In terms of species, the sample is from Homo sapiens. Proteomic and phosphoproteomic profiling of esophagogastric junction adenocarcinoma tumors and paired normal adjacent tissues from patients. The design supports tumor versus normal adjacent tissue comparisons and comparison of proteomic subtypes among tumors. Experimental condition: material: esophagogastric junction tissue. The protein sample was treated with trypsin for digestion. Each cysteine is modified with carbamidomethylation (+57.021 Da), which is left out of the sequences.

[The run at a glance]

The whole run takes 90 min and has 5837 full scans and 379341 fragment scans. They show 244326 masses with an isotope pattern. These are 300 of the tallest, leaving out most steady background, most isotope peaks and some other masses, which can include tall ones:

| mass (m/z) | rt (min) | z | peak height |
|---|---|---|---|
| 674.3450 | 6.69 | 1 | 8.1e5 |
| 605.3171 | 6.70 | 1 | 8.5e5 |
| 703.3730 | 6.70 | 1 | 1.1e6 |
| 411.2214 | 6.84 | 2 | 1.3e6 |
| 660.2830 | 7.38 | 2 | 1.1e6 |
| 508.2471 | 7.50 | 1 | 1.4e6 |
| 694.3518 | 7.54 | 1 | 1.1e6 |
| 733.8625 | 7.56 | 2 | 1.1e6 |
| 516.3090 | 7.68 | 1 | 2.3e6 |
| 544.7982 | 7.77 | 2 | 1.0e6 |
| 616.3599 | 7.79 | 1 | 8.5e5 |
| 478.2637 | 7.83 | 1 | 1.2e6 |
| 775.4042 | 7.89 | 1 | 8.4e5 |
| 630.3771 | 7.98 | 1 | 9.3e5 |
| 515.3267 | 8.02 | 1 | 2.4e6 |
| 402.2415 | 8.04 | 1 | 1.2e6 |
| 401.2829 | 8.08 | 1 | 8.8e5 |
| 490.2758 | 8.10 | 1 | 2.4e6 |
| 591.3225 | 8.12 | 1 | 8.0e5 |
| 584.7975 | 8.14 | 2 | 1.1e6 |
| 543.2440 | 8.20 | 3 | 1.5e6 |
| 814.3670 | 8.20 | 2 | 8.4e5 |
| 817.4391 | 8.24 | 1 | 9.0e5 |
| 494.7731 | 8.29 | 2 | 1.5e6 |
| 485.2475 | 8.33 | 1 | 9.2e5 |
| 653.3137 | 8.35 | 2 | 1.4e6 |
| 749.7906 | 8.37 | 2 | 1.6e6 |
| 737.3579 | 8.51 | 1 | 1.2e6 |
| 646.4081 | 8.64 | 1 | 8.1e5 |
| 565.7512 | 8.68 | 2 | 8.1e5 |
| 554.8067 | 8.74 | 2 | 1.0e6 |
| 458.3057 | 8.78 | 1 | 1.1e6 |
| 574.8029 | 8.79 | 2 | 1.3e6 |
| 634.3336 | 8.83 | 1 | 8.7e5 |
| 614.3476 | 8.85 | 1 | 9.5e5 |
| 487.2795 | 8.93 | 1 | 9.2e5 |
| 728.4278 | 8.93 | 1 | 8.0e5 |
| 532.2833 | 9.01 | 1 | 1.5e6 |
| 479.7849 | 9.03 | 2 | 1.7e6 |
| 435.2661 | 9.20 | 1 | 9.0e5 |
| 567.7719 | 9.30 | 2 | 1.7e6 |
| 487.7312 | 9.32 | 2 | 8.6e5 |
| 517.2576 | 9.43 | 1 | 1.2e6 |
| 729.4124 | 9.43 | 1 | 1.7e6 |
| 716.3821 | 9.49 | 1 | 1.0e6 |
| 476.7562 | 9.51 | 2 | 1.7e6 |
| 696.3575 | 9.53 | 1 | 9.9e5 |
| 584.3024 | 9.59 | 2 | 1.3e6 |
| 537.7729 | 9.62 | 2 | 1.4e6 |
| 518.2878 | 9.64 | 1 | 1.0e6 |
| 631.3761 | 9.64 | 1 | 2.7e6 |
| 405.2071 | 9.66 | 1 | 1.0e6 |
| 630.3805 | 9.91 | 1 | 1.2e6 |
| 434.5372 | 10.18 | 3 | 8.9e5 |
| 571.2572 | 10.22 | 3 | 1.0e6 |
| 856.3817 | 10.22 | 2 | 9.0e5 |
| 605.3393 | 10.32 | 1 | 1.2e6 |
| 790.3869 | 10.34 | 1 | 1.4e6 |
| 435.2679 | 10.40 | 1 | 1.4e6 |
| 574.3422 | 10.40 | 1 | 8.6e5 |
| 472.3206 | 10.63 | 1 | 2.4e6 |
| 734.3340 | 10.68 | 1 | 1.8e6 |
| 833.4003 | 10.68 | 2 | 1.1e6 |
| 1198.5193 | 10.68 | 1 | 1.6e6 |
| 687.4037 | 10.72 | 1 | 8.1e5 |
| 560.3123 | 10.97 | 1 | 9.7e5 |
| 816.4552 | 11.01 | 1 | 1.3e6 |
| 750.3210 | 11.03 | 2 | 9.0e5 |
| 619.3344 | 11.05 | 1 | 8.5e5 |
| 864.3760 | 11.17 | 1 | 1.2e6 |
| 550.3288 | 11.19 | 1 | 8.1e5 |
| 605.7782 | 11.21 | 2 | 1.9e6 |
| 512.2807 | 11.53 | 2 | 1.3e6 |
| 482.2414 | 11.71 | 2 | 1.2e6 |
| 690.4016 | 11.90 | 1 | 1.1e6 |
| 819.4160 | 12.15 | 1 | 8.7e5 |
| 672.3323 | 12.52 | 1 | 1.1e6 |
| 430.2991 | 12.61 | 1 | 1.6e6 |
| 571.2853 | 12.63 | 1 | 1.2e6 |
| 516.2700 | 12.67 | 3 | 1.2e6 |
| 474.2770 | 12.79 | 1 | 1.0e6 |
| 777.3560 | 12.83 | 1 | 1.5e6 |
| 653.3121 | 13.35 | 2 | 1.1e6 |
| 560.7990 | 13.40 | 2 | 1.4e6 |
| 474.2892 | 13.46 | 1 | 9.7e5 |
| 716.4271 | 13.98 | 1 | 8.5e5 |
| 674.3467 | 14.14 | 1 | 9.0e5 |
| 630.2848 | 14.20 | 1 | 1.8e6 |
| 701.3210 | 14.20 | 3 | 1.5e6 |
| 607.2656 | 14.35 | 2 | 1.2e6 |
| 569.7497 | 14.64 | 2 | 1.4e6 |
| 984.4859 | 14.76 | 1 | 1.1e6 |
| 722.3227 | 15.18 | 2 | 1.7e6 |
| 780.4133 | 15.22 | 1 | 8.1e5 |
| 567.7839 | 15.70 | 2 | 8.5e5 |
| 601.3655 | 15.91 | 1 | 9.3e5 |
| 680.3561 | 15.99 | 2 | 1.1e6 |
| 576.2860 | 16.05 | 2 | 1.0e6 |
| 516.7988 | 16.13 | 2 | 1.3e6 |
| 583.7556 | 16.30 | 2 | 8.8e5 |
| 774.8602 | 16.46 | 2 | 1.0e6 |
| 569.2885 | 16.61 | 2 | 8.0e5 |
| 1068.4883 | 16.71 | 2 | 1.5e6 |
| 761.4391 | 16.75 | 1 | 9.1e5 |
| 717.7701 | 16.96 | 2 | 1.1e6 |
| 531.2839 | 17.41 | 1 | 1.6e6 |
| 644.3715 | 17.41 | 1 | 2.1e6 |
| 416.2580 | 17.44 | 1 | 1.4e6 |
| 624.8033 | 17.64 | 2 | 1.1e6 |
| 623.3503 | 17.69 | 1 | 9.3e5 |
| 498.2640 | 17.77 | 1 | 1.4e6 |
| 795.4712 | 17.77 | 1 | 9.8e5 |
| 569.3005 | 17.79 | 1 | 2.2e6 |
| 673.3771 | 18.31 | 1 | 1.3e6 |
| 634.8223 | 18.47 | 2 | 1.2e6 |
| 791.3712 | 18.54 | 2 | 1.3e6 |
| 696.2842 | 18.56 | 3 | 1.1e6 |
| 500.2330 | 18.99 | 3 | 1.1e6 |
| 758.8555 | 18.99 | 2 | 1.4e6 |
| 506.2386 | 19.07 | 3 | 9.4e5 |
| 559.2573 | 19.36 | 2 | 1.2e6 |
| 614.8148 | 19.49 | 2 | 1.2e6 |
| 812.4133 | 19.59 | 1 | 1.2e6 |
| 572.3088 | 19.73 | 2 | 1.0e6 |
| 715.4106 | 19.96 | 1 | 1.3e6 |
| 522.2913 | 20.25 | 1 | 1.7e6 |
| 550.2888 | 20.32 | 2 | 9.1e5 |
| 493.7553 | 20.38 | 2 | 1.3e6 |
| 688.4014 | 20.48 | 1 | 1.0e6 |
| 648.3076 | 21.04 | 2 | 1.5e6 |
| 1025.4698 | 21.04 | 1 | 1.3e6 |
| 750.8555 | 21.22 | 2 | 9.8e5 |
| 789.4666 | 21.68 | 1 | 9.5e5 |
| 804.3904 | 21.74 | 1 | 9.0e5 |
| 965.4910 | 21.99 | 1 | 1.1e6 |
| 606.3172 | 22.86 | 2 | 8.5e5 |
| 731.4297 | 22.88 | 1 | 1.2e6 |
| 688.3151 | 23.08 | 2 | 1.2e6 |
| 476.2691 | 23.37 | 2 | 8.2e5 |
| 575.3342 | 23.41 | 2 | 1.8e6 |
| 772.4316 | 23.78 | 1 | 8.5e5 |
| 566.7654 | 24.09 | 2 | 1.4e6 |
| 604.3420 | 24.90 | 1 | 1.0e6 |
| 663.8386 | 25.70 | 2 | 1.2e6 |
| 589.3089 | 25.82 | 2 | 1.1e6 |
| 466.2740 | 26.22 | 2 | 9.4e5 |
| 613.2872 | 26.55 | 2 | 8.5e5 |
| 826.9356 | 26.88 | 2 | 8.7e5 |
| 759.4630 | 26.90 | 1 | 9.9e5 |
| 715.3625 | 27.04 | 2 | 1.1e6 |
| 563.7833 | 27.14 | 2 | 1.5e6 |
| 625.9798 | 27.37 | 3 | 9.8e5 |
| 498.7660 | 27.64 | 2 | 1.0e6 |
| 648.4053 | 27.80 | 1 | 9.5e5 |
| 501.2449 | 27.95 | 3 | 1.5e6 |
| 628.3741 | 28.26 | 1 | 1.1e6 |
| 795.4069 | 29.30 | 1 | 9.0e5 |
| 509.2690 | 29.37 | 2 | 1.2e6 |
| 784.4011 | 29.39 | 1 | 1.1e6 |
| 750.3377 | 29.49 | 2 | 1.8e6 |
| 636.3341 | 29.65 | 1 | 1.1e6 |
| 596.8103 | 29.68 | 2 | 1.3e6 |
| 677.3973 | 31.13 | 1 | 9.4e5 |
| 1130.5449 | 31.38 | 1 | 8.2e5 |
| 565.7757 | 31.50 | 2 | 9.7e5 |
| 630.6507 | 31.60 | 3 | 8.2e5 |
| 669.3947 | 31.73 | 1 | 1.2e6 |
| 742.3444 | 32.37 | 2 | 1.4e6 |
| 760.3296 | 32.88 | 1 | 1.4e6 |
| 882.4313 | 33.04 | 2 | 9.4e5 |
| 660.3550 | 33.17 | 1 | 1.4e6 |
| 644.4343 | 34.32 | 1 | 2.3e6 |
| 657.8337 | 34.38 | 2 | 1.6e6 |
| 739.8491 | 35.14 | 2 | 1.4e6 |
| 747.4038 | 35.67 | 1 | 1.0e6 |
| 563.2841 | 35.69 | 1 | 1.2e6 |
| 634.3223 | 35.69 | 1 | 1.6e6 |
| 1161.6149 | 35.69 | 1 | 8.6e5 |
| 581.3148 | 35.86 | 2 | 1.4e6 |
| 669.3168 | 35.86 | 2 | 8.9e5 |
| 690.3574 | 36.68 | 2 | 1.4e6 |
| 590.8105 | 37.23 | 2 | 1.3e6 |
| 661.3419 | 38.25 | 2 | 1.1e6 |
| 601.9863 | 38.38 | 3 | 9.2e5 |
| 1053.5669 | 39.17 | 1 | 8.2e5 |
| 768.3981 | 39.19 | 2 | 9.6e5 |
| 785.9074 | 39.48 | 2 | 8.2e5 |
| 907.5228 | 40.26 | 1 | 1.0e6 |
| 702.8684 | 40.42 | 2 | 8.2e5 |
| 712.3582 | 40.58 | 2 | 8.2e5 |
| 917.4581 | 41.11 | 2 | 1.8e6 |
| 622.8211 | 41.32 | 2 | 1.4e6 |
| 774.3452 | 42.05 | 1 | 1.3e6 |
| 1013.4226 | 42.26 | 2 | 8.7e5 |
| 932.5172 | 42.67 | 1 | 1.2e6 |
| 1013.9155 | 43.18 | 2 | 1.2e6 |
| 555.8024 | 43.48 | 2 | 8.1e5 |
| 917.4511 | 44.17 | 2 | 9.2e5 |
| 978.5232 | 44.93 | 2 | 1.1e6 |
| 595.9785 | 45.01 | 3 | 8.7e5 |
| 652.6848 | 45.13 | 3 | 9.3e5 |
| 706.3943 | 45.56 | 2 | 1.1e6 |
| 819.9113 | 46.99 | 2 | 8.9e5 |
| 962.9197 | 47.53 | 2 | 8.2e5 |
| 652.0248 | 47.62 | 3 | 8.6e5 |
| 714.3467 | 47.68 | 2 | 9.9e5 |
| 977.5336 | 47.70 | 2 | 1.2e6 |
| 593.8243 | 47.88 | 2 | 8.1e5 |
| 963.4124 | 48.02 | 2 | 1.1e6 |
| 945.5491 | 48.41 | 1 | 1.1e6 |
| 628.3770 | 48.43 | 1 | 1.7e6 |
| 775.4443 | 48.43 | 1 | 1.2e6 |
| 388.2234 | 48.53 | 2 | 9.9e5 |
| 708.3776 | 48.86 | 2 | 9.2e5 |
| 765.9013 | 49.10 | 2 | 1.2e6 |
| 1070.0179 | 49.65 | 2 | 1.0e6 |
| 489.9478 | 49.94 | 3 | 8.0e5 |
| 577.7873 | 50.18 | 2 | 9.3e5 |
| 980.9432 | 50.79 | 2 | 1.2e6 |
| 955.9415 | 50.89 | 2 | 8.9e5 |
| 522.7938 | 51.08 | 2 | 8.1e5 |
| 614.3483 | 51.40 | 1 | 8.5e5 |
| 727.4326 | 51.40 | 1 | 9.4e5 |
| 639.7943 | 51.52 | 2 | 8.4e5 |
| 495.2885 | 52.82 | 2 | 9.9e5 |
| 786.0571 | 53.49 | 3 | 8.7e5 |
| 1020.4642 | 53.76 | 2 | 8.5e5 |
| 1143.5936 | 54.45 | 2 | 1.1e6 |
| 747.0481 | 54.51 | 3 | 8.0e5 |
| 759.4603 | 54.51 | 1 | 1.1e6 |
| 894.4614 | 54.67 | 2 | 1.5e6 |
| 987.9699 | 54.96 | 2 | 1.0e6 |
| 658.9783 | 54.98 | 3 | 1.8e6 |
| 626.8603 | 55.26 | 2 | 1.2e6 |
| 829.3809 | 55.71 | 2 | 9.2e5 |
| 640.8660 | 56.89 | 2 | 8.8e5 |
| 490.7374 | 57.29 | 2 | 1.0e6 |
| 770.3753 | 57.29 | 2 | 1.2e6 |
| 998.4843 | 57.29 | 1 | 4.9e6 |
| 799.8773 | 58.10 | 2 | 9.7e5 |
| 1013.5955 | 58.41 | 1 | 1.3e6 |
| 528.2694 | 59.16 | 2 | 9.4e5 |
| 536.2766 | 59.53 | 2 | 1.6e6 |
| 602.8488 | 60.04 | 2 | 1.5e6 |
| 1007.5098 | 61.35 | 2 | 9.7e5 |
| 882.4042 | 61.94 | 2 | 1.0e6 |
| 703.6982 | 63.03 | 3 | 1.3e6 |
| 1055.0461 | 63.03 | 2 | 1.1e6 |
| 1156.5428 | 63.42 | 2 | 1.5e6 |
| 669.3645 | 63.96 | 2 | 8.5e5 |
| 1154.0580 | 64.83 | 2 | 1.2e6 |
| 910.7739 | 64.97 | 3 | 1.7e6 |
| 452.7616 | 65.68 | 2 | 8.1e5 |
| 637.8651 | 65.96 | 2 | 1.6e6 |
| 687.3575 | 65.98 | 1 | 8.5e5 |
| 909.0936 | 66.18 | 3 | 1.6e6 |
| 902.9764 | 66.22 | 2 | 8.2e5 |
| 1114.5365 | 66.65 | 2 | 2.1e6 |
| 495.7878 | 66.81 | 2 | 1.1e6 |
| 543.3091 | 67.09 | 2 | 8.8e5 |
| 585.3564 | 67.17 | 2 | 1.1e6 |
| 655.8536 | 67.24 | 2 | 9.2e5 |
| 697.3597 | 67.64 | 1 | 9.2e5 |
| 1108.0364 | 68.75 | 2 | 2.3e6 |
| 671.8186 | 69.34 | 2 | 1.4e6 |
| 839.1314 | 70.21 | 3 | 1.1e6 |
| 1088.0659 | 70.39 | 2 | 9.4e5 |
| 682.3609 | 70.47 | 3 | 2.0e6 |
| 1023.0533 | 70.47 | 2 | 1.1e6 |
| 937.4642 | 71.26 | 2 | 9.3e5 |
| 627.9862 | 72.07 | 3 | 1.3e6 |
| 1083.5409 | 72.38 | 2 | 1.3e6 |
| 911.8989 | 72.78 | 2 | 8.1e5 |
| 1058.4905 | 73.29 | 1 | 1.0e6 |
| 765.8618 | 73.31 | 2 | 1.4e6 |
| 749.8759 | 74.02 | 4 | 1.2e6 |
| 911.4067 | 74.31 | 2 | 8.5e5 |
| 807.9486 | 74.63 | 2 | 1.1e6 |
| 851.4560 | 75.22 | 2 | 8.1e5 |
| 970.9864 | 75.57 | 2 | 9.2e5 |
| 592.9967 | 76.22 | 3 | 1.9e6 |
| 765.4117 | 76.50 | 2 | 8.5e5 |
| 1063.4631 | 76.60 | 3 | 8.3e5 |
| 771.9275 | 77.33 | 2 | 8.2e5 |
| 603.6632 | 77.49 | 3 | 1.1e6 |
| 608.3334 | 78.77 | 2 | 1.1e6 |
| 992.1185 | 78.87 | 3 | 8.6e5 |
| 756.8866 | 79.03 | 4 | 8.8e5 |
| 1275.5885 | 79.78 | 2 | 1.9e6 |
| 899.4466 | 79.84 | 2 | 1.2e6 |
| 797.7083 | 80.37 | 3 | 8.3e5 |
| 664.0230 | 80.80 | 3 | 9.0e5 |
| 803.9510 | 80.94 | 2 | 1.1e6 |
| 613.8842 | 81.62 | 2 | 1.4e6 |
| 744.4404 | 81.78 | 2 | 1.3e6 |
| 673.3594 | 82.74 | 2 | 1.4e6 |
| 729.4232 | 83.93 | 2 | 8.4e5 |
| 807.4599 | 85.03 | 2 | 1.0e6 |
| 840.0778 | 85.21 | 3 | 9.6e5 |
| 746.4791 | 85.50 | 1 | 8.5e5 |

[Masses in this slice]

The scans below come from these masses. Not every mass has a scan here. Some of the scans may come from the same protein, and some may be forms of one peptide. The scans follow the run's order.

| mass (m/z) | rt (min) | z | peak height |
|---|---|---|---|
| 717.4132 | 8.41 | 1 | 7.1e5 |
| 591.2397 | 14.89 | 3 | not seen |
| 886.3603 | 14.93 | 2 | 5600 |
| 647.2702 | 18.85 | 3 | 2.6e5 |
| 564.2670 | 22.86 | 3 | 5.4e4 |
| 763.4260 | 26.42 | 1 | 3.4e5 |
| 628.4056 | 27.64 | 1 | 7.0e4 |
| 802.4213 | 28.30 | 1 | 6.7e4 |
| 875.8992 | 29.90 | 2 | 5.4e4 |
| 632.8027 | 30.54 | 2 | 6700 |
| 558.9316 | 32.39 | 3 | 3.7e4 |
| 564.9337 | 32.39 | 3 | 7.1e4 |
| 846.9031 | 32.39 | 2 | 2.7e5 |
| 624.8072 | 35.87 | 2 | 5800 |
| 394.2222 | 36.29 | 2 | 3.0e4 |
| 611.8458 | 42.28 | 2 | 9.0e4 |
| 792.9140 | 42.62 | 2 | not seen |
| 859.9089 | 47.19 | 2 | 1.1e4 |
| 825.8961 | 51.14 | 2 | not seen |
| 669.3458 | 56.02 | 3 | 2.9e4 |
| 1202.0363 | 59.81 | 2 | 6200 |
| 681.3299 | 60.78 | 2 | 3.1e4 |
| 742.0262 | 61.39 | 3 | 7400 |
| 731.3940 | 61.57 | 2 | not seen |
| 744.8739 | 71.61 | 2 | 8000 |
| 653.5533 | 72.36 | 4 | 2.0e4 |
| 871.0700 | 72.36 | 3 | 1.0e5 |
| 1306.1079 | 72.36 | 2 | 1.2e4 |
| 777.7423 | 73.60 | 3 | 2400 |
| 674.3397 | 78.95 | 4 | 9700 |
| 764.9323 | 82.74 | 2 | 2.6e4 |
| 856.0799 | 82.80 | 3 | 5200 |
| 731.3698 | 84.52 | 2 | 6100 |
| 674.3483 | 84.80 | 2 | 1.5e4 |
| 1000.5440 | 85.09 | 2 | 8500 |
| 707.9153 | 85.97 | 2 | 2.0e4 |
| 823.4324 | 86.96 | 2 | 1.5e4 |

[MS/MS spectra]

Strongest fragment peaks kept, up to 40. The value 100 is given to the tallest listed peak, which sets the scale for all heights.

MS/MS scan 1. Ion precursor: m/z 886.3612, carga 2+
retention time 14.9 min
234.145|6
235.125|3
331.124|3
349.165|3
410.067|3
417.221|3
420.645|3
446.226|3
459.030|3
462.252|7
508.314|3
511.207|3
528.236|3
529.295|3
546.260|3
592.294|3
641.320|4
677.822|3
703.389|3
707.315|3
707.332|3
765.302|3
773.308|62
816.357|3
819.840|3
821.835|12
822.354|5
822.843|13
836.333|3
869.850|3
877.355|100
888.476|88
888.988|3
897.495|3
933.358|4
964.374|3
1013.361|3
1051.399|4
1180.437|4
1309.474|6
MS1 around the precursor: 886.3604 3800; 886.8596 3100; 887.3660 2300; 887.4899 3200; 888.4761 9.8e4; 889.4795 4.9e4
Interpretation: EPHVEEDDDDELDSK [0.99]
From: Rho GDP-dissociation inhibitor 2 (ARHGDIB, P52566)
Interpreted peaks: 234.15 y2; 349.17 y3; 462.25 y4; 773.31 y13^2; 821.84 y14^2; 836.33 b7; 877.36 parent-18^2; 933.36 b8-18; 1051.40 y9; 1180.44 y10; 1309.47 y11

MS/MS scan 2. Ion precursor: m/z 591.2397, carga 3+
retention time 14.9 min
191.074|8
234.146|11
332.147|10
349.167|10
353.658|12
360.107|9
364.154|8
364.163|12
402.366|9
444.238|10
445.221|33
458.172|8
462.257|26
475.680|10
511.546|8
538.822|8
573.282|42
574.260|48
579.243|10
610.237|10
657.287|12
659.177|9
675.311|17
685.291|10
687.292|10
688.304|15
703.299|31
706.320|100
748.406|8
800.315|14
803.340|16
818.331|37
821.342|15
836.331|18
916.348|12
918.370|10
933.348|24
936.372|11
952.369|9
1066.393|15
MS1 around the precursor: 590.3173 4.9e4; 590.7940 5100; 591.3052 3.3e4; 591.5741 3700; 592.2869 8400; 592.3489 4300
Same neutral mass as scan 1, at another charge and at about the same time. Recurring here: scan 1's b7, y2, y3 and y4.
Interpretation: EPHVEEDDDDELDSK [0.99]
From: Rho GDP-dissociation inhibitor 2 (ARHGDIB, P52566)
Interpreted peaks: 234.15 y2; 332.15 y3-17; 349.17 y3; 353.66 y6^2; 364.16 b3; 444.24 y4-18; 445.22 b4-18; 462.26 y4; 573.28 y5-18; 574.26 b5-18; 688.30 y6-18; 703.30 b6-18; 706.32 y6; 803.34 y7-18; 818.33 b7-18; 821.34 y7; 836.33 b7; 918.37 y8-18; 933.35 b8-18; 936.37 y8; 1066.39 b9

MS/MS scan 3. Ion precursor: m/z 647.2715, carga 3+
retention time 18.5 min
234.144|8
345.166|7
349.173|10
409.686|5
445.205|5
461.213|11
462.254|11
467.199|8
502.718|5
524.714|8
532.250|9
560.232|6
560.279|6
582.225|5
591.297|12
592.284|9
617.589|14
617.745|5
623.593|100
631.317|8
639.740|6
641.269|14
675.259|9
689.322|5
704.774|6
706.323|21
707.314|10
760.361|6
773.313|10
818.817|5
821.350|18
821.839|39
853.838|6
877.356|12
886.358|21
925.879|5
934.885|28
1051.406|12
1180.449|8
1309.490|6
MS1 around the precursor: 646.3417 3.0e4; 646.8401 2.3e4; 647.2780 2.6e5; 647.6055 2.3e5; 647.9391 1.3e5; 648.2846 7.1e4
Relative to scan 1, the neutral mass is about 168.08 Da heavier. Recurring here: scan 1's y2, y3, y4, y9, y10, y11, y13^2 and y14^2.
Interpretation: APEPHVEEDDDDELDSK [0.99]
From: Rho GDP-dissociation inhibitor 2 (ARHGDIB, P52566)
Interpreted peaks: 234.14 y2; 349.17 y3; 445.21 b8^2; 461.21 int PEPH; 462.25 y4; 502.72 b9^2; 532.25 b5; 560.23 b10^2; 560.28 int PEPHV; 591.30 y5; 617.75 b11^2; 623.59 y16^3; 631.32 b6; 641.27 parent-18^3; 675.26 b12^2; 689.32 int PEPHVE; 706.32 y6; 760.36 b7; 773.31 y13^2; 821.35 y7; 821.84 y14^2; 853.84 b15^2; 877.36 y15-18^2; 886.36 y15^2; 925.88 y16-18^2; 934.89 y16^2; 1051.41 y9; 1180.45 y10; 1309.49 y11

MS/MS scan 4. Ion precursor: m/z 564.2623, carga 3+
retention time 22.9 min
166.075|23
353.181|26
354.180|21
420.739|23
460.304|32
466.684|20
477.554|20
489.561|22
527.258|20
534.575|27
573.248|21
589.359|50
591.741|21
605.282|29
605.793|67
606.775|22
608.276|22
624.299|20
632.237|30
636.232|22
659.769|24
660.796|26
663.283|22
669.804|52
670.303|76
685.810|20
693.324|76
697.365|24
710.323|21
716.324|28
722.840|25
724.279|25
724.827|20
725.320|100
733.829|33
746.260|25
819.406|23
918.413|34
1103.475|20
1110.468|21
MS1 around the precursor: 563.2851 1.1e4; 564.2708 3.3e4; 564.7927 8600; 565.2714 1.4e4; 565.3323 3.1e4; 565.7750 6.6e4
Interpretation: (-18.01)-ELQEM(+15.99)DKDDESLIK [0.70]; or another sequence or form [0.30]
From: Rho GDP-dissociation inhibitor 2 (ARHGDIB, P52566), if the peptide is right
Interpreted peaks: 353.18 b3; 460.30 y4; 489.56 y12^3; 589.36 y5; 605.28 y10^2; 659.77 b11^2; 660.80 y11-18^2; 669.80 y11^2; 670.30 y11^2 isotope; 724.83 y12-18^2; 725.32 y12-17^2; 733.83 y12^2; 819.41 y7

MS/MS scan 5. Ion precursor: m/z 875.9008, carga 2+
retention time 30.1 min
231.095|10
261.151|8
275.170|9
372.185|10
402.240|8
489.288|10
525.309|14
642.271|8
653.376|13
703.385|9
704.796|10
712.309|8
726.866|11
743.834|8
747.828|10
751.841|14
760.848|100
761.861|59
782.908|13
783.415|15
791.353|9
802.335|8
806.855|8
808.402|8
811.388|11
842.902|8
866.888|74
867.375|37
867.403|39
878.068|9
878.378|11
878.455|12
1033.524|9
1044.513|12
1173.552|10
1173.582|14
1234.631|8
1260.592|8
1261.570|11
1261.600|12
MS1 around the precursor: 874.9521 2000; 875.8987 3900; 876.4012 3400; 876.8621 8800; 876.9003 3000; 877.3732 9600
Interpretation: ETPYSEEDFQHLQK [0.99]
From: Protein MIS12 homolog (MIS12, Q9H081)
Interpreted peaks: 231.10 b2; 275.17 y2; 525.31 y4; 653.38 y5; 751.84 y12-18^2; 760.85 y12^2; 783.42 y6-17; 811.39 y13^2; 866.89 parent-18^2; 867.38 parent-17^2; 1044.51 y8; 1173.55 y9; 1260.59 y10; 1261.60 y10 isotope

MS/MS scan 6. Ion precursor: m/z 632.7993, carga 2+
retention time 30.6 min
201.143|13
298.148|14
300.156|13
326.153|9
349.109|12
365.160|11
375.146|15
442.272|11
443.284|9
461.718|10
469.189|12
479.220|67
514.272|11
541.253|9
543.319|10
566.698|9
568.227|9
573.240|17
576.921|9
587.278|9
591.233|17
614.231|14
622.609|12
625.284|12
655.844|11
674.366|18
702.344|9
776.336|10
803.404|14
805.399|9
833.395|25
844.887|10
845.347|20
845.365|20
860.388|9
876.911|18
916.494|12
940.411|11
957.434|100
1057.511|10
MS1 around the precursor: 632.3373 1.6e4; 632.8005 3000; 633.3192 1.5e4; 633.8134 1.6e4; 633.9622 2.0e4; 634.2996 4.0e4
Interpretation: M(+15.99)NSLEMTPAVR [0.99]
From: Heme oxygenase 1 (HMOX1, P09601)
Interpreted peaks: 349.11 b3; 442.27 y4; 543.32 y5; 573.24 b5-18; 591.23 b5; 674.37 y6; 803.40 y7; 916.49 y8

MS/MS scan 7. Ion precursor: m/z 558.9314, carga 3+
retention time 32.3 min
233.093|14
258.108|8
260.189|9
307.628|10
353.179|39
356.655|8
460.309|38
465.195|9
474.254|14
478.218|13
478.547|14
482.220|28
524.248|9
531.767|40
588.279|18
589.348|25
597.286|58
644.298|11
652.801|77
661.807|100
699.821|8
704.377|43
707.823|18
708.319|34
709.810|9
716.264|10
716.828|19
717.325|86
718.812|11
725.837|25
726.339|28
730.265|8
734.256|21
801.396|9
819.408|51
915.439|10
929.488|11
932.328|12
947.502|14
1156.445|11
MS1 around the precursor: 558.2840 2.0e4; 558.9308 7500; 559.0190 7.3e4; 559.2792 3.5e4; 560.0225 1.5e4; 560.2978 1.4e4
Interpretation: (-18.01)-ELQEMDKDDESLIK [0.70]; or another sequence or form [0.30]
From: Rho GDP-dissociation inhibitor 2 (ARHGDIB, P52566), if the peptide is right
Interpreted peaks: 258.11 int QE; 353.18 b3; 460.31 y4; 465.20 b4-17; 474.25 y8^2; 482.22 b4; 531.77 y9^2; 588.28 y10-18^2; 589.35 y5; 597.29 y10^2; 652.80 y11-18^2; 661.81 y11^2; 704.38 y6; 716.83 y12-18^2; 717.33 y12-17^2; 725.84 y12^2; 726.34 y12^2 isotope; 801.40 y7-18; 819.41 y7; 929.49 y8-18; 947.50 y8

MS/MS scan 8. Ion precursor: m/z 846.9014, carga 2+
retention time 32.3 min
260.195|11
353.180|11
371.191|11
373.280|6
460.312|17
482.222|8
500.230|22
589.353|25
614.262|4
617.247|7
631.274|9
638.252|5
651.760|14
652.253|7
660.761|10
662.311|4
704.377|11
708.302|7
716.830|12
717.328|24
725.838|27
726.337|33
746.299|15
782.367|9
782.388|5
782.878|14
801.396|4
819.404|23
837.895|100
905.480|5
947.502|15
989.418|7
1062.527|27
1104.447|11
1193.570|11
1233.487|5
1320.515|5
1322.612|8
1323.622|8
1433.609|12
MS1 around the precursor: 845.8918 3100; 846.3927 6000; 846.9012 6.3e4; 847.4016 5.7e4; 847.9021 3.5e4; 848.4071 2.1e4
Interpretation: ELQEMDKDDESLIK [0.99]
From: Rho GDP-dissociation inhibitor 2 (ARHGDIB, P52566)
Interpreted peaks: 260.20 y2; 353.18 b3-18; 371.19 b3; 373.28 y3; 460.31 y4; 482.22 b4-18; 500.23 b4; 589.35 y5; 617.25 b10^2; 631.27 b5; 651.76 b11-18^2; 652.25 b11-17^2; 660.76 b11^2; 704.38 y6; 708.30 b12-18^2; 716.83 y12-18^2; 717.33 y12-17^2; 725.84 y12^2; 726.34 y12^2 isotope; 746.30 b6; 782.39 y13^2; 801.40 y7-18; 819.40 y7; 837.90 parent-18^2; 947.50 y8; 989.42 b8; 1062.53 y9; 1104.45 b9; 1193.57 y10; 1233.49 b10; 1320.52 b11; 1322.61 y11; 1323.62 y11 isotope; 1433.61 b12

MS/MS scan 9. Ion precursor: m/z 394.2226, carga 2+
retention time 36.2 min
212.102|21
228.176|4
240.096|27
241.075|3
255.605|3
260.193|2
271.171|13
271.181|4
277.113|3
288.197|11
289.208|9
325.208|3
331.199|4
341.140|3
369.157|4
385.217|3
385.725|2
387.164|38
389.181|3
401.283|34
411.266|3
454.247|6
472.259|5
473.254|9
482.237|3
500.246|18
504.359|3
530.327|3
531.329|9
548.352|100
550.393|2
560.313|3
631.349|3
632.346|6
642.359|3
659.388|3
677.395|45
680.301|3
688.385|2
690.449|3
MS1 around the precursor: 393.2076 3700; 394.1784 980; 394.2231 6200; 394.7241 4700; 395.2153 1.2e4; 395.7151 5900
Interpretation: GAE(-18.01)FLLR [0.30]; or another sequence or form [0.70]
From: Voltage-dependent calcium channel gamma-6 subunit (CACNG6, Q9BXT2), if the peptide is right
Interpreted peaks: 212.10 a3; 240.10 b3; 271.17 y2-17; 288.20 y2; 369.16 b4-18; 385.22 parent-18^2; 387.16 b4; 401.28 y3; 482.24 b5-18; 500.25 b5; 531.33 y4-17; 548.35 y4; 642.36 y5-17; 659.39 y5

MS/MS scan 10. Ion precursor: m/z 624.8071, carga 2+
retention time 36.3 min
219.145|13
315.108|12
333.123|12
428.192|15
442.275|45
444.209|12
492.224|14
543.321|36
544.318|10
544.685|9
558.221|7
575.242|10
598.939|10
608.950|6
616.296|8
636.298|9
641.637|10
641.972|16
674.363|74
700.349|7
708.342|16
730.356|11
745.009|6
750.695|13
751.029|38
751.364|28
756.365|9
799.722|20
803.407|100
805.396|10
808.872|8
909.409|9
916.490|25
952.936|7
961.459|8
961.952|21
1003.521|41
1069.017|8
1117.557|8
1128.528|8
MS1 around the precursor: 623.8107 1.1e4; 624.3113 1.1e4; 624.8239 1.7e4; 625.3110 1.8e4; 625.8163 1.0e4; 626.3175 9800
Relative to scan 6, this peptide measures about 15.98 Da lighter. The peaks in common include scan 6's y4, y5, y6, y7 and y8. Moved by the same mass: scan 6's b3 to 333.12, b5 to 575.24.
Interpretation: MNSLEMTPAVR [0.99]
From: Heme oxygenase 1 (HMOX1, P09601)
Interpreted peaks: 315.11 b3-18; 333.12 b3; 428.19 b4-18; 442.28 y4; 444.21 int NSLE; 543.32 y5; 558.22 b5-17; 575.24 b5; 616.30 parent-17^2; 674.36 y6; 803.41 y7; 916.49 y8; 1003.52 y9; 1117.56 y10

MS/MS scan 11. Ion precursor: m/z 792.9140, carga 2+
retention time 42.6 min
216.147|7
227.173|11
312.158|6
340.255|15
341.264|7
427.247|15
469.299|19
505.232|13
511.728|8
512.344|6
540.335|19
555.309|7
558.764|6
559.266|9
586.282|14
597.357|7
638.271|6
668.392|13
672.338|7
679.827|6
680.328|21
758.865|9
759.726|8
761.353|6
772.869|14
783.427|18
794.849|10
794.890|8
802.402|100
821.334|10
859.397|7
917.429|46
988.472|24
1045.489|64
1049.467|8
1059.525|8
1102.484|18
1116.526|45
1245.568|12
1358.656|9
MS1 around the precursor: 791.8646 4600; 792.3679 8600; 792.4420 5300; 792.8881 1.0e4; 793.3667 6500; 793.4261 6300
Interpretation: LLLEAGADPTVQDSR [0.99]
From: tRNA endonuclease ANKZF1 (ANKZF1, Q9H8Y5)
Interpreted peaks: 227.17 b2; 340.26 b3; 469.30 b4; 505.23 y4; 512.34 a5; 540.34 b5; 558.76 y11^2; 586.28 y5-18; 597.36 b6; 668.39 b7; 679.83 y13^2; 783.43 b8; 802.40 y7; 917.43 y8; 988.47 y9; 1045.49 y10; 1116.53 y11; 1245.57 y12; 1358.66 y13

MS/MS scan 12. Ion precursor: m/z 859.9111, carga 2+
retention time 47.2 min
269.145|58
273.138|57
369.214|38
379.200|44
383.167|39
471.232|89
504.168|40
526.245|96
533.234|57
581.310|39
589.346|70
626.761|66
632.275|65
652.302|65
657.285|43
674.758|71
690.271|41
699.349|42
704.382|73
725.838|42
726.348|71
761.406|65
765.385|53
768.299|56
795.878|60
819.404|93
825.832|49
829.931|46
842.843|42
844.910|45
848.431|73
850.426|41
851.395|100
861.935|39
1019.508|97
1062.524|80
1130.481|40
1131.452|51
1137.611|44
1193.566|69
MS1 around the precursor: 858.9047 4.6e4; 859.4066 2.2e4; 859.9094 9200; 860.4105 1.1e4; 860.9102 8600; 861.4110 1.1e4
Interpretation: (+26.02)-ELQEMDKDDESLIK [0.40]; or another sequence or form [0.60]
From: Rho GDP-dissociation inhibitor 2 (ARHGDIB, P52566), if the peptide is right
Interpreted peaks: 269.15 b2; 369.21 a3; 379.20 b3-18; 504.17 int QEMD; 526.25 b4; 589.35 y5; 657.29 b5; 704.38 y6; 725.84 y12^2; 819.40 y7; 851.40 parent-17^2; 1062.52 y9; 1130.48 b9; 1193.57 y10

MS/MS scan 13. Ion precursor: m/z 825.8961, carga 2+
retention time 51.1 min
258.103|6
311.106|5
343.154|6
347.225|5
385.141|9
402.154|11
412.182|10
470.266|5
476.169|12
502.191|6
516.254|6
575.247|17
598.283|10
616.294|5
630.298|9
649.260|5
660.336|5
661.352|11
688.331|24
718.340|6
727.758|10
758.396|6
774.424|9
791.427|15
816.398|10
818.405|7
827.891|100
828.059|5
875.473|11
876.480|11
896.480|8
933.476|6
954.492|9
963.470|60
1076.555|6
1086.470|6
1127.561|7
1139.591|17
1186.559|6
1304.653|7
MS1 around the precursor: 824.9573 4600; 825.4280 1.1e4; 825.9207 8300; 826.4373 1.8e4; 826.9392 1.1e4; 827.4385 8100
Interpretation: W(+31.99)QEVIPYTPAMQR [0.40]; or another sequence or form [0.60]
From: Heme oxygenase 1 (HMOX1, P09601), if the peptide is right
Interpreted peaks: 476.17 b3; 575.25 b4; 660.34 a5; 688.33 b5; 963.47 y8; 1076.56 y9; 1304.65 y11

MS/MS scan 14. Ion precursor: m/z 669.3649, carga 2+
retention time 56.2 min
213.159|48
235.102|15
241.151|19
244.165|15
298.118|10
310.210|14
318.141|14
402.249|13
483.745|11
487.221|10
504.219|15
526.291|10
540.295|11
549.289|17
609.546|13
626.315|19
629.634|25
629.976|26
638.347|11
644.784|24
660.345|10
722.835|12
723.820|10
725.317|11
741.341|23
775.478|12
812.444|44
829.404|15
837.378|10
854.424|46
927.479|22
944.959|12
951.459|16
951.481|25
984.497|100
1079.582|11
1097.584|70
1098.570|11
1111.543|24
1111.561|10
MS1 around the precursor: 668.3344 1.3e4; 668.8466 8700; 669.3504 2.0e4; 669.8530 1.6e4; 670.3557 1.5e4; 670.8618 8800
Interpretation: unidentified

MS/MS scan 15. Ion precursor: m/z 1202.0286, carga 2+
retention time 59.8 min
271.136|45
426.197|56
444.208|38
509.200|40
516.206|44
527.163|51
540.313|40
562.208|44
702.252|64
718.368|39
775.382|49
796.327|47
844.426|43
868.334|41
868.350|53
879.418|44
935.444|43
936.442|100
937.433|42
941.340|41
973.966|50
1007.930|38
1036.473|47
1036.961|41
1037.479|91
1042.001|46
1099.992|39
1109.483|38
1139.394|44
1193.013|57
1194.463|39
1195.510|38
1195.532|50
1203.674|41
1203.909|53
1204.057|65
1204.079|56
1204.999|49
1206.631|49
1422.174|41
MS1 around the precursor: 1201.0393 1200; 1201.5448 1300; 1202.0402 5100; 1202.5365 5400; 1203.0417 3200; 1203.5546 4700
Interpretation: GEGFSDQFEQEITGCGASSGALR [0.60]; or another sequence or form [0.40]
From: DENN domain-containing protein 1C (DENND1C, Q8IV53), if the peptide is right
Interpreted peaks: 868.35 b8; 935.44 y10; 1036.47 y11; 1099.99 y21-18^2; 1193.01 parent-18^2

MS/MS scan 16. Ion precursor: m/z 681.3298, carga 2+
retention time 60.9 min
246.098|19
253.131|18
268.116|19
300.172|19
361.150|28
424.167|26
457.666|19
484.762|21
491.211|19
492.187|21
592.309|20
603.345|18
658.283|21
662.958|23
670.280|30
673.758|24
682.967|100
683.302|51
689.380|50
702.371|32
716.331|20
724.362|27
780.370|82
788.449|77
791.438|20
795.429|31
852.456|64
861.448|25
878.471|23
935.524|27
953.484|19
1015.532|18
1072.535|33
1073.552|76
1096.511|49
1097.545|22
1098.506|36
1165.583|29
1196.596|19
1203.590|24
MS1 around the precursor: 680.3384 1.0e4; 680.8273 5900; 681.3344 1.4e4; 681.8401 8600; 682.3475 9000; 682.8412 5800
Interpretation: SAMGYGSYLVWK [0.90]
From: Translocator protein (TSPO, P30536)
Interpreted peaks: 492.19 b5-18; 795.43 y6; 852.46 y7; 1015.53 y8; 1072.54 y9; 1203.59 y10

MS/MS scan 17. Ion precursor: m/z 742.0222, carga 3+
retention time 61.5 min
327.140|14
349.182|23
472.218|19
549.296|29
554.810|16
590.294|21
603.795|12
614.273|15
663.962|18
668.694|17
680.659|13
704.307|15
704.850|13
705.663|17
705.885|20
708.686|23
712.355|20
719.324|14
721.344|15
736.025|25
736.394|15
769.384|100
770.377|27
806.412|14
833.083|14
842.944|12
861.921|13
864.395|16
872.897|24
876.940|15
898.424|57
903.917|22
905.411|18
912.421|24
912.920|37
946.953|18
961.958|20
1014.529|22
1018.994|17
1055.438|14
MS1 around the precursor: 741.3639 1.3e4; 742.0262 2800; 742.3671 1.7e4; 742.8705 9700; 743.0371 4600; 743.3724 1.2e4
Interpretation: STLVPHEWTAGFEGYSLSSR [0.90]
From: Cytokine receptor-like factor 3 (CRLF3, Q8IUI8)
Interpreted peaks: 349.18 y3; 549.30 y5; 590.29 b11^2; 712.36 y6; 736.03 parent-18^3; 769.38 y7; 872.90 b16-18^2; 898.42 y8; 903.92 y16-17^2; 912.42 y16^2; 912.92 y16^2 isotope; 961.96 y17^2

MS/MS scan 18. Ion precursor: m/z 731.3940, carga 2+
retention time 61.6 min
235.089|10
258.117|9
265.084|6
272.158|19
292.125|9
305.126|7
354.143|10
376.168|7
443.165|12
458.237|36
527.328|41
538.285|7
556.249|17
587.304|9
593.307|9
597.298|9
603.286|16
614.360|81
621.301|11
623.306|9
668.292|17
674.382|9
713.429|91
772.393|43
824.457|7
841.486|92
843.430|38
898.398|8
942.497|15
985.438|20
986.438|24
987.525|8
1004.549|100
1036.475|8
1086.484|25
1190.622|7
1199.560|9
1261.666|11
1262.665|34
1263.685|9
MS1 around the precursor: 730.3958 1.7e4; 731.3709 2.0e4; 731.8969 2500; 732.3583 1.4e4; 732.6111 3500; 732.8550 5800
Interpretation: TVAWYQVSPLAAR [0.99]
From: Translocator protein (TSPO, P30536)
Interpreted peaks: 272.16 b3; 292.13 int YQ; 458.24 b4; 527.33 y5; 587.30 y10-17^2; 593.31 a5; 603.29 b5-18; 614.36 y6; 621.30 b5; 713.43 y7; 824.46 y8-17; 841.49 y8; 987.53 y9-17; 1004.55 y9; 1190.62 y10; 1261.67 y11

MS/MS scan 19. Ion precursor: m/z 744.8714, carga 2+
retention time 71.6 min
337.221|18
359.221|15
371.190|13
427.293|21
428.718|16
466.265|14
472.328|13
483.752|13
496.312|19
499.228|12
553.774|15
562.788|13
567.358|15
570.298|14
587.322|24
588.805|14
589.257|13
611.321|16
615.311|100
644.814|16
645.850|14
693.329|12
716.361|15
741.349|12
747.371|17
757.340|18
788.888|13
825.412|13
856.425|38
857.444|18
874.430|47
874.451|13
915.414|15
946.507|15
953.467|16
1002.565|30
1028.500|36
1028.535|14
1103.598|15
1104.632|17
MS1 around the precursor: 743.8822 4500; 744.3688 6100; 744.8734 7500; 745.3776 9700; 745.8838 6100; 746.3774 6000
Interpretation: LTLVCESAPGPITM [0.85]; or another sequence or form [0.15]
From: Rho GDP-dissociation inhibitor 2 (ARHGDIB, P52566)
Interpreted peaks: 427.29 b4; 466.27 int PGPIT; 587.32 b5; 615.31 y6; 716.36 b6; 856.43 b8-18; 874.43 b8; 953.47 b9-18; 1028.50 b10

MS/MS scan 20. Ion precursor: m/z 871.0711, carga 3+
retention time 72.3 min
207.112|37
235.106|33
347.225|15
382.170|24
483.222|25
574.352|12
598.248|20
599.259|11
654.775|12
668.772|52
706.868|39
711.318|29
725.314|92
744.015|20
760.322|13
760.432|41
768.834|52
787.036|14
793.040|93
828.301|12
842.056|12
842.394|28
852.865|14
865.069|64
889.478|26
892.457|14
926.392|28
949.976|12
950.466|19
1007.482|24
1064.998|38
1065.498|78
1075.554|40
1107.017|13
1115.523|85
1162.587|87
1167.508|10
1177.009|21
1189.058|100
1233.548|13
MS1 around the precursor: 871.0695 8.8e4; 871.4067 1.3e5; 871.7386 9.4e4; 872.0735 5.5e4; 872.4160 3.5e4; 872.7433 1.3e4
Interpretation: SFFTDDDKQDHLSWEWNLSIK [0.99]
From: Rho GDP-dissociation inhibitor 2 (ARHGDIB, P52566)
Interpreted peaks: 207.11 a2; 235.11 b2; 347.23 y3; 382.17 b3; 483.22 b4; 574.35 y5; 598.25 b5; 668.77 b11^2; 706.87 y11^2; 725.31 b12^2; 744.02 y18^3; 760.32 b13-17^2; 760.43 y6; 768.83 b13^2; 793.04 y19^3; 828.30 b7; 842.06 y20^3; 842.39 y20^3 isotope; 852.87 b14-18^2; 865.07 parent-18^3; 889.48 y7; 892.46 y14^2; 926.39 b15^2; 949.98 y15^2; 1007.48 y16^2; 1065.00 y17^2; 1065.50 y17^2 isotope; 1075.55 y8; 1107.02 y18-17^2; 1115.52 y18^2; 1162.59 y9; 1167.51 b19-18^2; 1189.06 y19^2

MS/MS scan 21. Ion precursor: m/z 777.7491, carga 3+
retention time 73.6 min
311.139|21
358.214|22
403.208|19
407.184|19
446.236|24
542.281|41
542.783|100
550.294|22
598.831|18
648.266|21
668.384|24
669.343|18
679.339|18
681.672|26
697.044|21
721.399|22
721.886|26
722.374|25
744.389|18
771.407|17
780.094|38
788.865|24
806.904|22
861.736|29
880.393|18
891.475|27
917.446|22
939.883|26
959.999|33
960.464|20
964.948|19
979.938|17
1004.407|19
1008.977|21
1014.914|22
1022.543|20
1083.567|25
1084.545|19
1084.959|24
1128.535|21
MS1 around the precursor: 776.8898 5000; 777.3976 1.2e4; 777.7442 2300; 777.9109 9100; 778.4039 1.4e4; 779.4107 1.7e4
Interpretation: LEAVHEVLMLLPPAHYETLR [0.90]
From: Beta-chimaerin (CHN2, P52757)
Interpreted peaks: 358.21 int LML; 403.21 int PPAH; 542.28 y9^2; 550.29 b5; 598.83 y10^2; 679.34 b6; 697.04 y18^3; 891.48 y15^2; 960.00 y16^2; 1022.54 b9; 1083.57 y9

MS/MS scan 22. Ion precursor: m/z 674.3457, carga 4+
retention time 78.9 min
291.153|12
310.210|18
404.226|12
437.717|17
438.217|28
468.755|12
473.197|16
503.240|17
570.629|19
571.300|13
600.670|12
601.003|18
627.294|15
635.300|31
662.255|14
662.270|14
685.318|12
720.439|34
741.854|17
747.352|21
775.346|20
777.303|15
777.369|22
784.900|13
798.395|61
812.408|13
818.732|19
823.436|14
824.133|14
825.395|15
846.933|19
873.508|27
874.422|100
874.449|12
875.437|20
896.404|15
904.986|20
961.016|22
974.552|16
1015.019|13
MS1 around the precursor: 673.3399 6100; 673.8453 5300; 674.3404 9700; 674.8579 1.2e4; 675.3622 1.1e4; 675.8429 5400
Interpretation: LTLVCESAPGPITMDLTGDLEALKK and a sodium ion in place of a proton (+21.982 Da), position not fixed by the fragments [0.40]; or another sequence or form [0.60]
From: Rho GDP-dissociation inhibitor 2 (ARHGDIB, P52566), if the peptide is right
Interpreted peaks: 310.21 b3-18; 825.40 b7; 873.51 y8; 896.40 b8; 974.55 y9

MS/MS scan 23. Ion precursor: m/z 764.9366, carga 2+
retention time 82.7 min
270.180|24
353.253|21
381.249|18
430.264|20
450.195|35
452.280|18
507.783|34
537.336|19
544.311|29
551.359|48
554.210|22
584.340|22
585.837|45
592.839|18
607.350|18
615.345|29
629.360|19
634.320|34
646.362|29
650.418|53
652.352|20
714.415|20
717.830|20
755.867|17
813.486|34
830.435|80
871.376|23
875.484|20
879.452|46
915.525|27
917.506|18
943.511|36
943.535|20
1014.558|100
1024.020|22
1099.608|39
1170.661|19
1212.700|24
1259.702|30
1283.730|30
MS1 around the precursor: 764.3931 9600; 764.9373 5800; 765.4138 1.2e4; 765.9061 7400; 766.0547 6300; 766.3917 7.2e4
Interpretation: AVVPLGLYTGQLALN [0.99]
From: Translocator protein (TSPO, P30536)
Interpreted peaks: 270.18 b3; 381.25 int PLGL; 430.26 y4; 450.20 int YTGQ; 537.34 b6; 544.31 int PLGLY; 615.35 y6; 650.42 b7; 813.49 b8; 879.45 y8; 1099.61 b11; 1212.70 b12; 1259.70 y12; 1283.73 b13

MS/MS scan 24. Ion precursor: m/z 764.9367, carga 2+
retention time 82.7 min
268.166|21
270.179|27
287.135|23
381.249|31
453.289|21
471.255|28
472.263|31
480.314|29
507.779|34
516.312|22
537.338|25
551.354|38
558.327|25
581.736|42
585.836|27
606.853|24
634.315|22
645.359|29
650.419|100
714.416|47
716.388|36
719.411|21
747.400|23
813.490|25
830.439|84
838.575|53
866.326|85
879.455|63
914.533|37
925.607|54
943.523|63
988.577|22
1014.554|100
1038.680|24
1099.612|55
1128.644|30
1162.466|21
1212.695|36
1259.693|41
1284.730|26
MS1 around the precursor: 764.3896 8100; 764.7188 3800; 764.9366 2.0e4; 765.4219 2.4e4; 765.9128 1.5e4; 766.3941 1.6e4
Same precursor as scan 23 and at about the same time. Shared peaks include scan 23's b3, b6, b7, b8, b11, b12, y8 and y12.
Interpretation: AVVPLGLYTGQLALN [0.99]
From: Translocator protein (TSPO, P30536)
Interpreted peaks: 268.17 int PLG; 270.18 b3; 287.14 int TGQ; 381.25 int PLGL; 480.31 b5; 537.34 b6; 558.33 y5; 645.36 int PLGLYT; 650.42 b7; 716.39 y7; 813.49 b8; 879.46 y8; 914.53 b9; 1099.61 b11; 1212.70 b12; 1259.69 y12

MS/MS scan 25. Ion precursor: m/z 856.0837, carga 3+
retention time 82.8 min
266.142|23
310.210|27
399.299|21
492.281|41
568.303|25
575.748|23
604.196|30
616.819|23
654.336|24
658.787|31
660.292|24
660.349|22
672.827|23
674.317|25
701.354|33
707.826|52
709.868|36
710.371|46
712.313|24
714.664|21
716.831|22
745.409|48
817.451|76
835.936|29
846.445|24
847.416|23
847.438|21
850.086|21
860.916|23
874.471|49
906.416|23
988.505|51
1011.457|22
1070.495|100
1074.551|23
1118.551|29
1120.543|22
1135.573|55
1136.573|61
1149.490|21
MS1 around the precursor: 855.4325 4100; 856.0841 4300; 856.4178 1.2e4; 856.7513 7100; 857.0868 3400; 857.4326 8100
Interpretation: LTLVCESAPGPITMDLTGDLEALK + a sodium ion in place of a proton (+21.982 Da) (site open) [0.40]; or another sequence or form [0.60]
From: Rho GDP-dissociation inhibitor 2 (ARHGDIB, P52566), if the peptide is right
Interpreted peaks: 310.21 b3-18; 710.37 y13^2; 745.41 y7; 835.94 y16^2; 846.45 y8; 850.09 parent-18^3; 1070.50 y20^2; 1074.55 y10

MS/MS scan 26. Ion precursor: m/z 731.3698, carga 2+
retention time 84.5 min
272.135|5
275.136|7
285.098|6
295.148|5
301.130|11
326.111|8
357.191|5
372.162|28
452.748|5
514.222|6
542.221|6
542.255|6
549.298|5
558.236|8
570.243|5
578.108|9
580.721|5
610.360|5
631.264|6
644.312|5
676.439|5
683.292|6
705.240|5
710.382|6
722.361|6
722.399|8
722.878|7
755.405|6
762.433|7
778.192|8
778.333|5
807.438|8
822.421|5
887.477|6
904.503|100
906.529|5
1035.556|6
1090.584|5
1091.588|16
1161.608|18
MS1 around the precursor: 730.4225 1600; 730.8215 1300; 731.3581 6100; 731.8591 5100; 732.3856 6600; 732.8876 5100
Interpretation: NWAWPPIFFGAR [0.80]; or another sequence or form [0.20]
From: Translocator protein (TSPO, P30536), if the peptide is right
Interpreted peaks: 301.13 b2; 372.16 b3; 452.75 y8^2; 558.24 b4; 710.38 y6; 722.36 parent-18^2; 807.44 y7; 887.48 y8-17; 904.50 y8; 1090.58 y9; 1161.61 y10

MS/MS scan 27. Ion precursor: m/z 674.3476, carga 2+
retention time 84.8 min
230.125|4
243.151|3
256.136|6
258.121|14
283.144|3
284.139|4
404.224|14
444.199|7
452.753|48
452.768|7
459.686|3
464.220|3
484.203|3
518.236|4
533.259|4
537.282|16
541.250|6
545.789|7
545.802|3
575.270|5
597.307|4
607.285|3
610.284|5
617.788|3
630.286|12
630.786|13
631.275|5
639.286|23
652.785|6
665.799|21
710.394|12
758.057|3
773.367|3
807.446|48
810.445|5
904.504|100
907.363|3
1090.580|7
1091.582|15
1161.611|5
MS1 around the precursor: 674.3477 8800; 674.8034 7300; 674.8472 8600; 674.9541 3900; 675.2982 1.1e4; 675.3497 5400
Interpretation: WAWPPIFFGAR [0.99]
From: Translocator protein (TSPO, P30536)
Interpreted peaks: 230.13 a2; 258.12 b2; 284.14 int WP; 404.22 y7^2; 444.20 b3; 452.75 y8^2; 537.28 y9-17^2; 541.25 b4; 545.79 y9^2; 597.31 y5; 710.39 y6; 807.45 y7; 904.50 y8; 1090.58 y9; 1161.61 y10

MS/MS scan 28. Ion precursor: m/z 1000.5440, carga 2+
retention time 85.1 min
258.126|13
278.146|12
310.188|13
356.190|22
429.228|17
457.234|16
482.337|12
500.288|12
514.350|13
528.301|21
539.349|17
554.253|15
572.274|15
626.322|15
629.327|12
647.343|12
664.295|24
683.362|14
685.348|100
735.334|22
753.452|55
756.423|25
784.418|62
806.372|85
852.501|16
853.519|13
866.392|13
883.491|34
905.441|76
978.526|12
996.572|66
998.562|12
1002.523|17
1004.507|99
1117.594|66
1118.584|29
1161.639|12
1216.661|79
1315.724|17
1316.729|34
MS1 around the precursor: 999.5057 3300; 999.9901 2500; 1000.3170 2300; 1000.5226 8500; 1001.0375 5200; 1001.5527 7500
Interpretation: GAQVTDIVVLVVAADDGVMK [0.99]
From: Translation initiation factor IF-2, mitochondrial (MTIF2, P46199)
Interpreted peaks: 356.19 b4; 457.23 b5; 554.25 b6-18; 572.27 b6; 664.30 y6; 685.35 b7; 735.33 y7; 756.42 a8; 784.42 b8; 806.37 y8; 883.49 b9; 905.44 y9; 996.57 b10; 1004.51 y10; 1117.59 y11; 1216.66 y12; 1315.72 y13

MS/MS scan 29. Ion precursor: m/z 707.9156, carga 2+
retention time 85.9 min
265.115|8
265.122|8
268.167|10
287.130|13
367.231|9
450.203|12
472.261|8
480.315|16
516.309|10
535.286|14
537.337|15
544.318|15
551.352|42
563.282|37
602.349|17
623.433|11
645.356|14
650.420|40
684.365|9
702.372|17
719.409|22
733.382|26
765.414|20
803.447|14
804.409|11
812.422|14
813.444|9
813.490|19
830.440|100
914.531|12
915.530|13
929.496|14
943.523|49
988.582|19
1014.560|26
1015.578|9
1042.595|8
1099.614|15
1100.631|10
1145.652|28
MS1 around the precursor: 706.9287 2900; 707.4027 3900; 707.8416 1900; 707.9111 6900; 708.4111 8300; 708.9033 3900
Compared with scan 23, this peptide measures about 114.04 Da lighter. Shared peaks include scan 23's b6, b7, b8 and b11. Moved by the same mass: scan 23's y8 to 765.41 (y7 here), y12 to 1145.65 (y11 here).
Interpretation: AVVPLGLYTGQLAL [0.99]
From: Translocator protein (TSPO, P30536)
Interpreted peaks: 268.17 int PLG; 367.23 b4; 480.32 b5; 537.34 b6; 602.35 y6; 645.36 int PLGLYT; 650.42 b7; 765.41 y7; 813.49 b8; 914.53 b9; 915.53 b9 isotope; 1099.61 b11; 1145.65 y11

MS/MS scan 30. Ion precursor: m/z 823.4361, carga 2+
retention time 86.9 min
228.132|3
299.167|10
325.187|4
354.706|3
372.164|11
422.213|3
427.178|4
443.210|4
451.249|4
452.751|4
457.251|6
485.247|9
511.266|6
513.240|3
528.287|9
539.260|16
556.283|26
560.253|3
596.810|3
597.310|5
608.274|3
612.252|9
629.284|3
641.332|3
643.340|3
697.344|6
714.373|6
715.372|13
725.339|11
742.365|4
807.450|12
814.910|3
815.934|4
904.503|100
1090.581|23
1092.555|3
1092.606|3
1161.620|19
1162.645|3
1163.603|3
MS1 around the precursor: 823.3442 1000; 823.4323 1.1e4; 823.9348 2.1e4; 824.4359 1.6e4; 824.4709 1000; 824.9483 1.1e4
Relative to scan 27, this peptide measures about 298.18 Da heavier. Shared peaks include that scan's y5, y7, y8, y8^2, y9 and y10. Shifted by that mass: scan 27's b3 to 742.37 (b6 here).
Interpretation: ALNWAWPPIFFGAR [0.90]
From: Translocator protein (TSPO, P30536)
Interpreted peaks: 228.13 int LN; 299.17 b3; 372.16 int NWA; 452.75 y8^2; 457.25 a4; 485.25 b4; 528.29 a5; 539.26 b5-17; 556.28 b5; 597.31 y5; 714.37 a6; 725.34 b6-17; 742.37 b6; 807.45 y7; 814.91 parent-17^2; 904.50 y8; 1090.58 y9; 1161.62 y10

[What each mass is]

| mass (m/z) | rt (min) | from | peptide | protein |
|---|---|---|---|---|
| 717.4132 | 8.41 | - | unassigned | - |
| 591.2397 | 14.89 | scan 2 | EPHVEEDDDDELDSK | ARHGDIB |
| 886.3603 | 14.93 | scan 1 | EPHVEEDDDDELDSK | ARHGDIB |
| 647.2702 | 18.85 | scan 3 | APEPHVEEDDDDELDSK | ARHGDIB |
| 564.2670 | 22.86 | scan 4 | (-18.01)-ELQEM(+15.99)DKDDESLIK (uncertain) | ARHGDIB, if the peptide is right |
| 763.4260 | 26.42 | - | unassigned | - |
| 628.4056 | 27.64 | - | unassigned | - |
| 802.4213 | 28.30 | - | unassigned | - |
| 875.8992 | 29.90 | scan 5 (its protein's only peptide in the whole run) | ETPYSEEDFQHLQK | MIS12 (rests on one peptide) |
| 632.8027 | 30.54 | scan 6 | M(+15.99)NSLEMTPAVR | HMOX1 |
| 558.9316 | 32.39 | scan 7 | (-18.01)-ELQEMDKDDESLIK (uncertain) | ARHGDIB, if the peptide is right |
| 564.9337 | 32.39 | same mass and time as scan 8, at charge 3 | ELQEMDKDDESLIK | ARHGDIB |
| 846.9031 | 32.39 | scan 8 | ELQEMDKDDESLIK | ARHGDIB |
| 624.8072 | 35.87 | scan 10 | MNSLEMTPAVR | HMOX1 |
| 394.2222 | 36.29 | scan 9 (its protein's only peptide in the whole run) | GAE(-18.01)FLLR (only a guess) | CACNG6, if the peptide is right (rests on one peptide) |
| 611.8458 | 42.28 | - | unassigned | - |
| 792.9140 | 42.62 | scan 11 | LLLEAGADPTVQDSR | ANKZF1 |
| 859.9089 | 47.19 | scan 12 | (+26.02)-ELQEMDKDDESLIK (only a guess) | ARHGDIB, if the peptide is right |
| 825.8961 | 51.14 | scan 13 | W(+31.99)QEVIPYTPAMQR (only a guess) | HMOX1, if the peptide is right |
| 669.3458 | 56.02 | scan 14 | unassigned | - |
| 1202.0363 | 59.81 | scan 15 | GEGFSDQFEQEITGCGASSGALR (uncertain) | DENND1C, if the peptide is right |
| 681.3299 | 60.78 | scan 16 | SAMGYGSYLVWK | TSPO |
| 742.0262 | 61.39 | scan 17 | STLVPHEWTAGFEGYSLSSR | CRLF3 |
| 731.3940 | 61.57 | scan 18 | TVAWYQVSPLAAR | TSPO |
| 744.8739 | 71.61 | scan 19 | LTLVCESAPGPITM | ARHGDIB |
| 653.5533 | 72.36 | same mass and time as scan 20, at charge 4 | SFFTDDDKQDHLSWEWNLSIK | ARHGDIB |
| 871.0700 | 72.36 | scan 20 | SFFTDDDKQDHLSWEWNLSIK | ARHGDIB |
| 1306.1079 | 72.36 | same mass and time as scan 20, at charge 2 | SFFTDDDKQDHLSWEWNLSIK | ARHGDIB |
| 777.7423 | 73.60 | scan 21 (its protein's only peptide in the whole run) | LEAVHEVLMLLPPAHYETLR | CHN2 (rests on one peptide) |
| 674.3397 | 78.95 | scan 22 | LTLVCESAPGPITMDLTGDLEALKK + a sodium ion in place of a proton (+21.982 Da) (site open) (only a guess) | ARHGDIB, if the peptide is right |
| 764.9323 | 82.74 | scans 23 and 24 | AVVPLGLYTGQLALN | TSPO |
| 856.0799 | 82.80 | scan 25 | LTLVCESAPGPITMDLTGDLEALK and a sodium ion in place of a proton (+21.982 Da), position not fixed by the fragments (only a guess) | ARHGDIB, if the peptide is right |
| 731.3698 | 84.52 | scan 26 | NWAWPPIFFGAR (uncertain) | TSPO, if the peptide is right |
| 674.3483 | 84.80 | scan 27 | WAWPPIFFGAR | TSPO |
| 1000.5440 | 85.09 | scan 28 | GAQVTDIVVLVVAADDGVMK | MTIF2 |
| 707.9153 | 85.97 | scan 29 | AVVPLGLYTGQLAL | TSPO |
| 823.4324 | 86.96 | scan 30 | ALNWAWPPIFFGAR | TSPO |

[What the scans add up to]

- Scans 1, 2, 3, 8, 19 and 20: 5 peptides of Rho GDP-dissociation inhibitor 2 (ARHGDIB, P52566). These scans cover residues 5-21, 34-47, 72-85 and 176-196 of its 201 residues. Scans 4, 7, 12, 22 and 25 may belong here too.
- Scans 16, 18, 23, 24, 27, 29 and 30: 6 peptides of Translocator protein (TSPO, P30536). These scans cover residues 58-69, 78-103 and 123-135 of its 169 residues. Scan 26 may belong here too.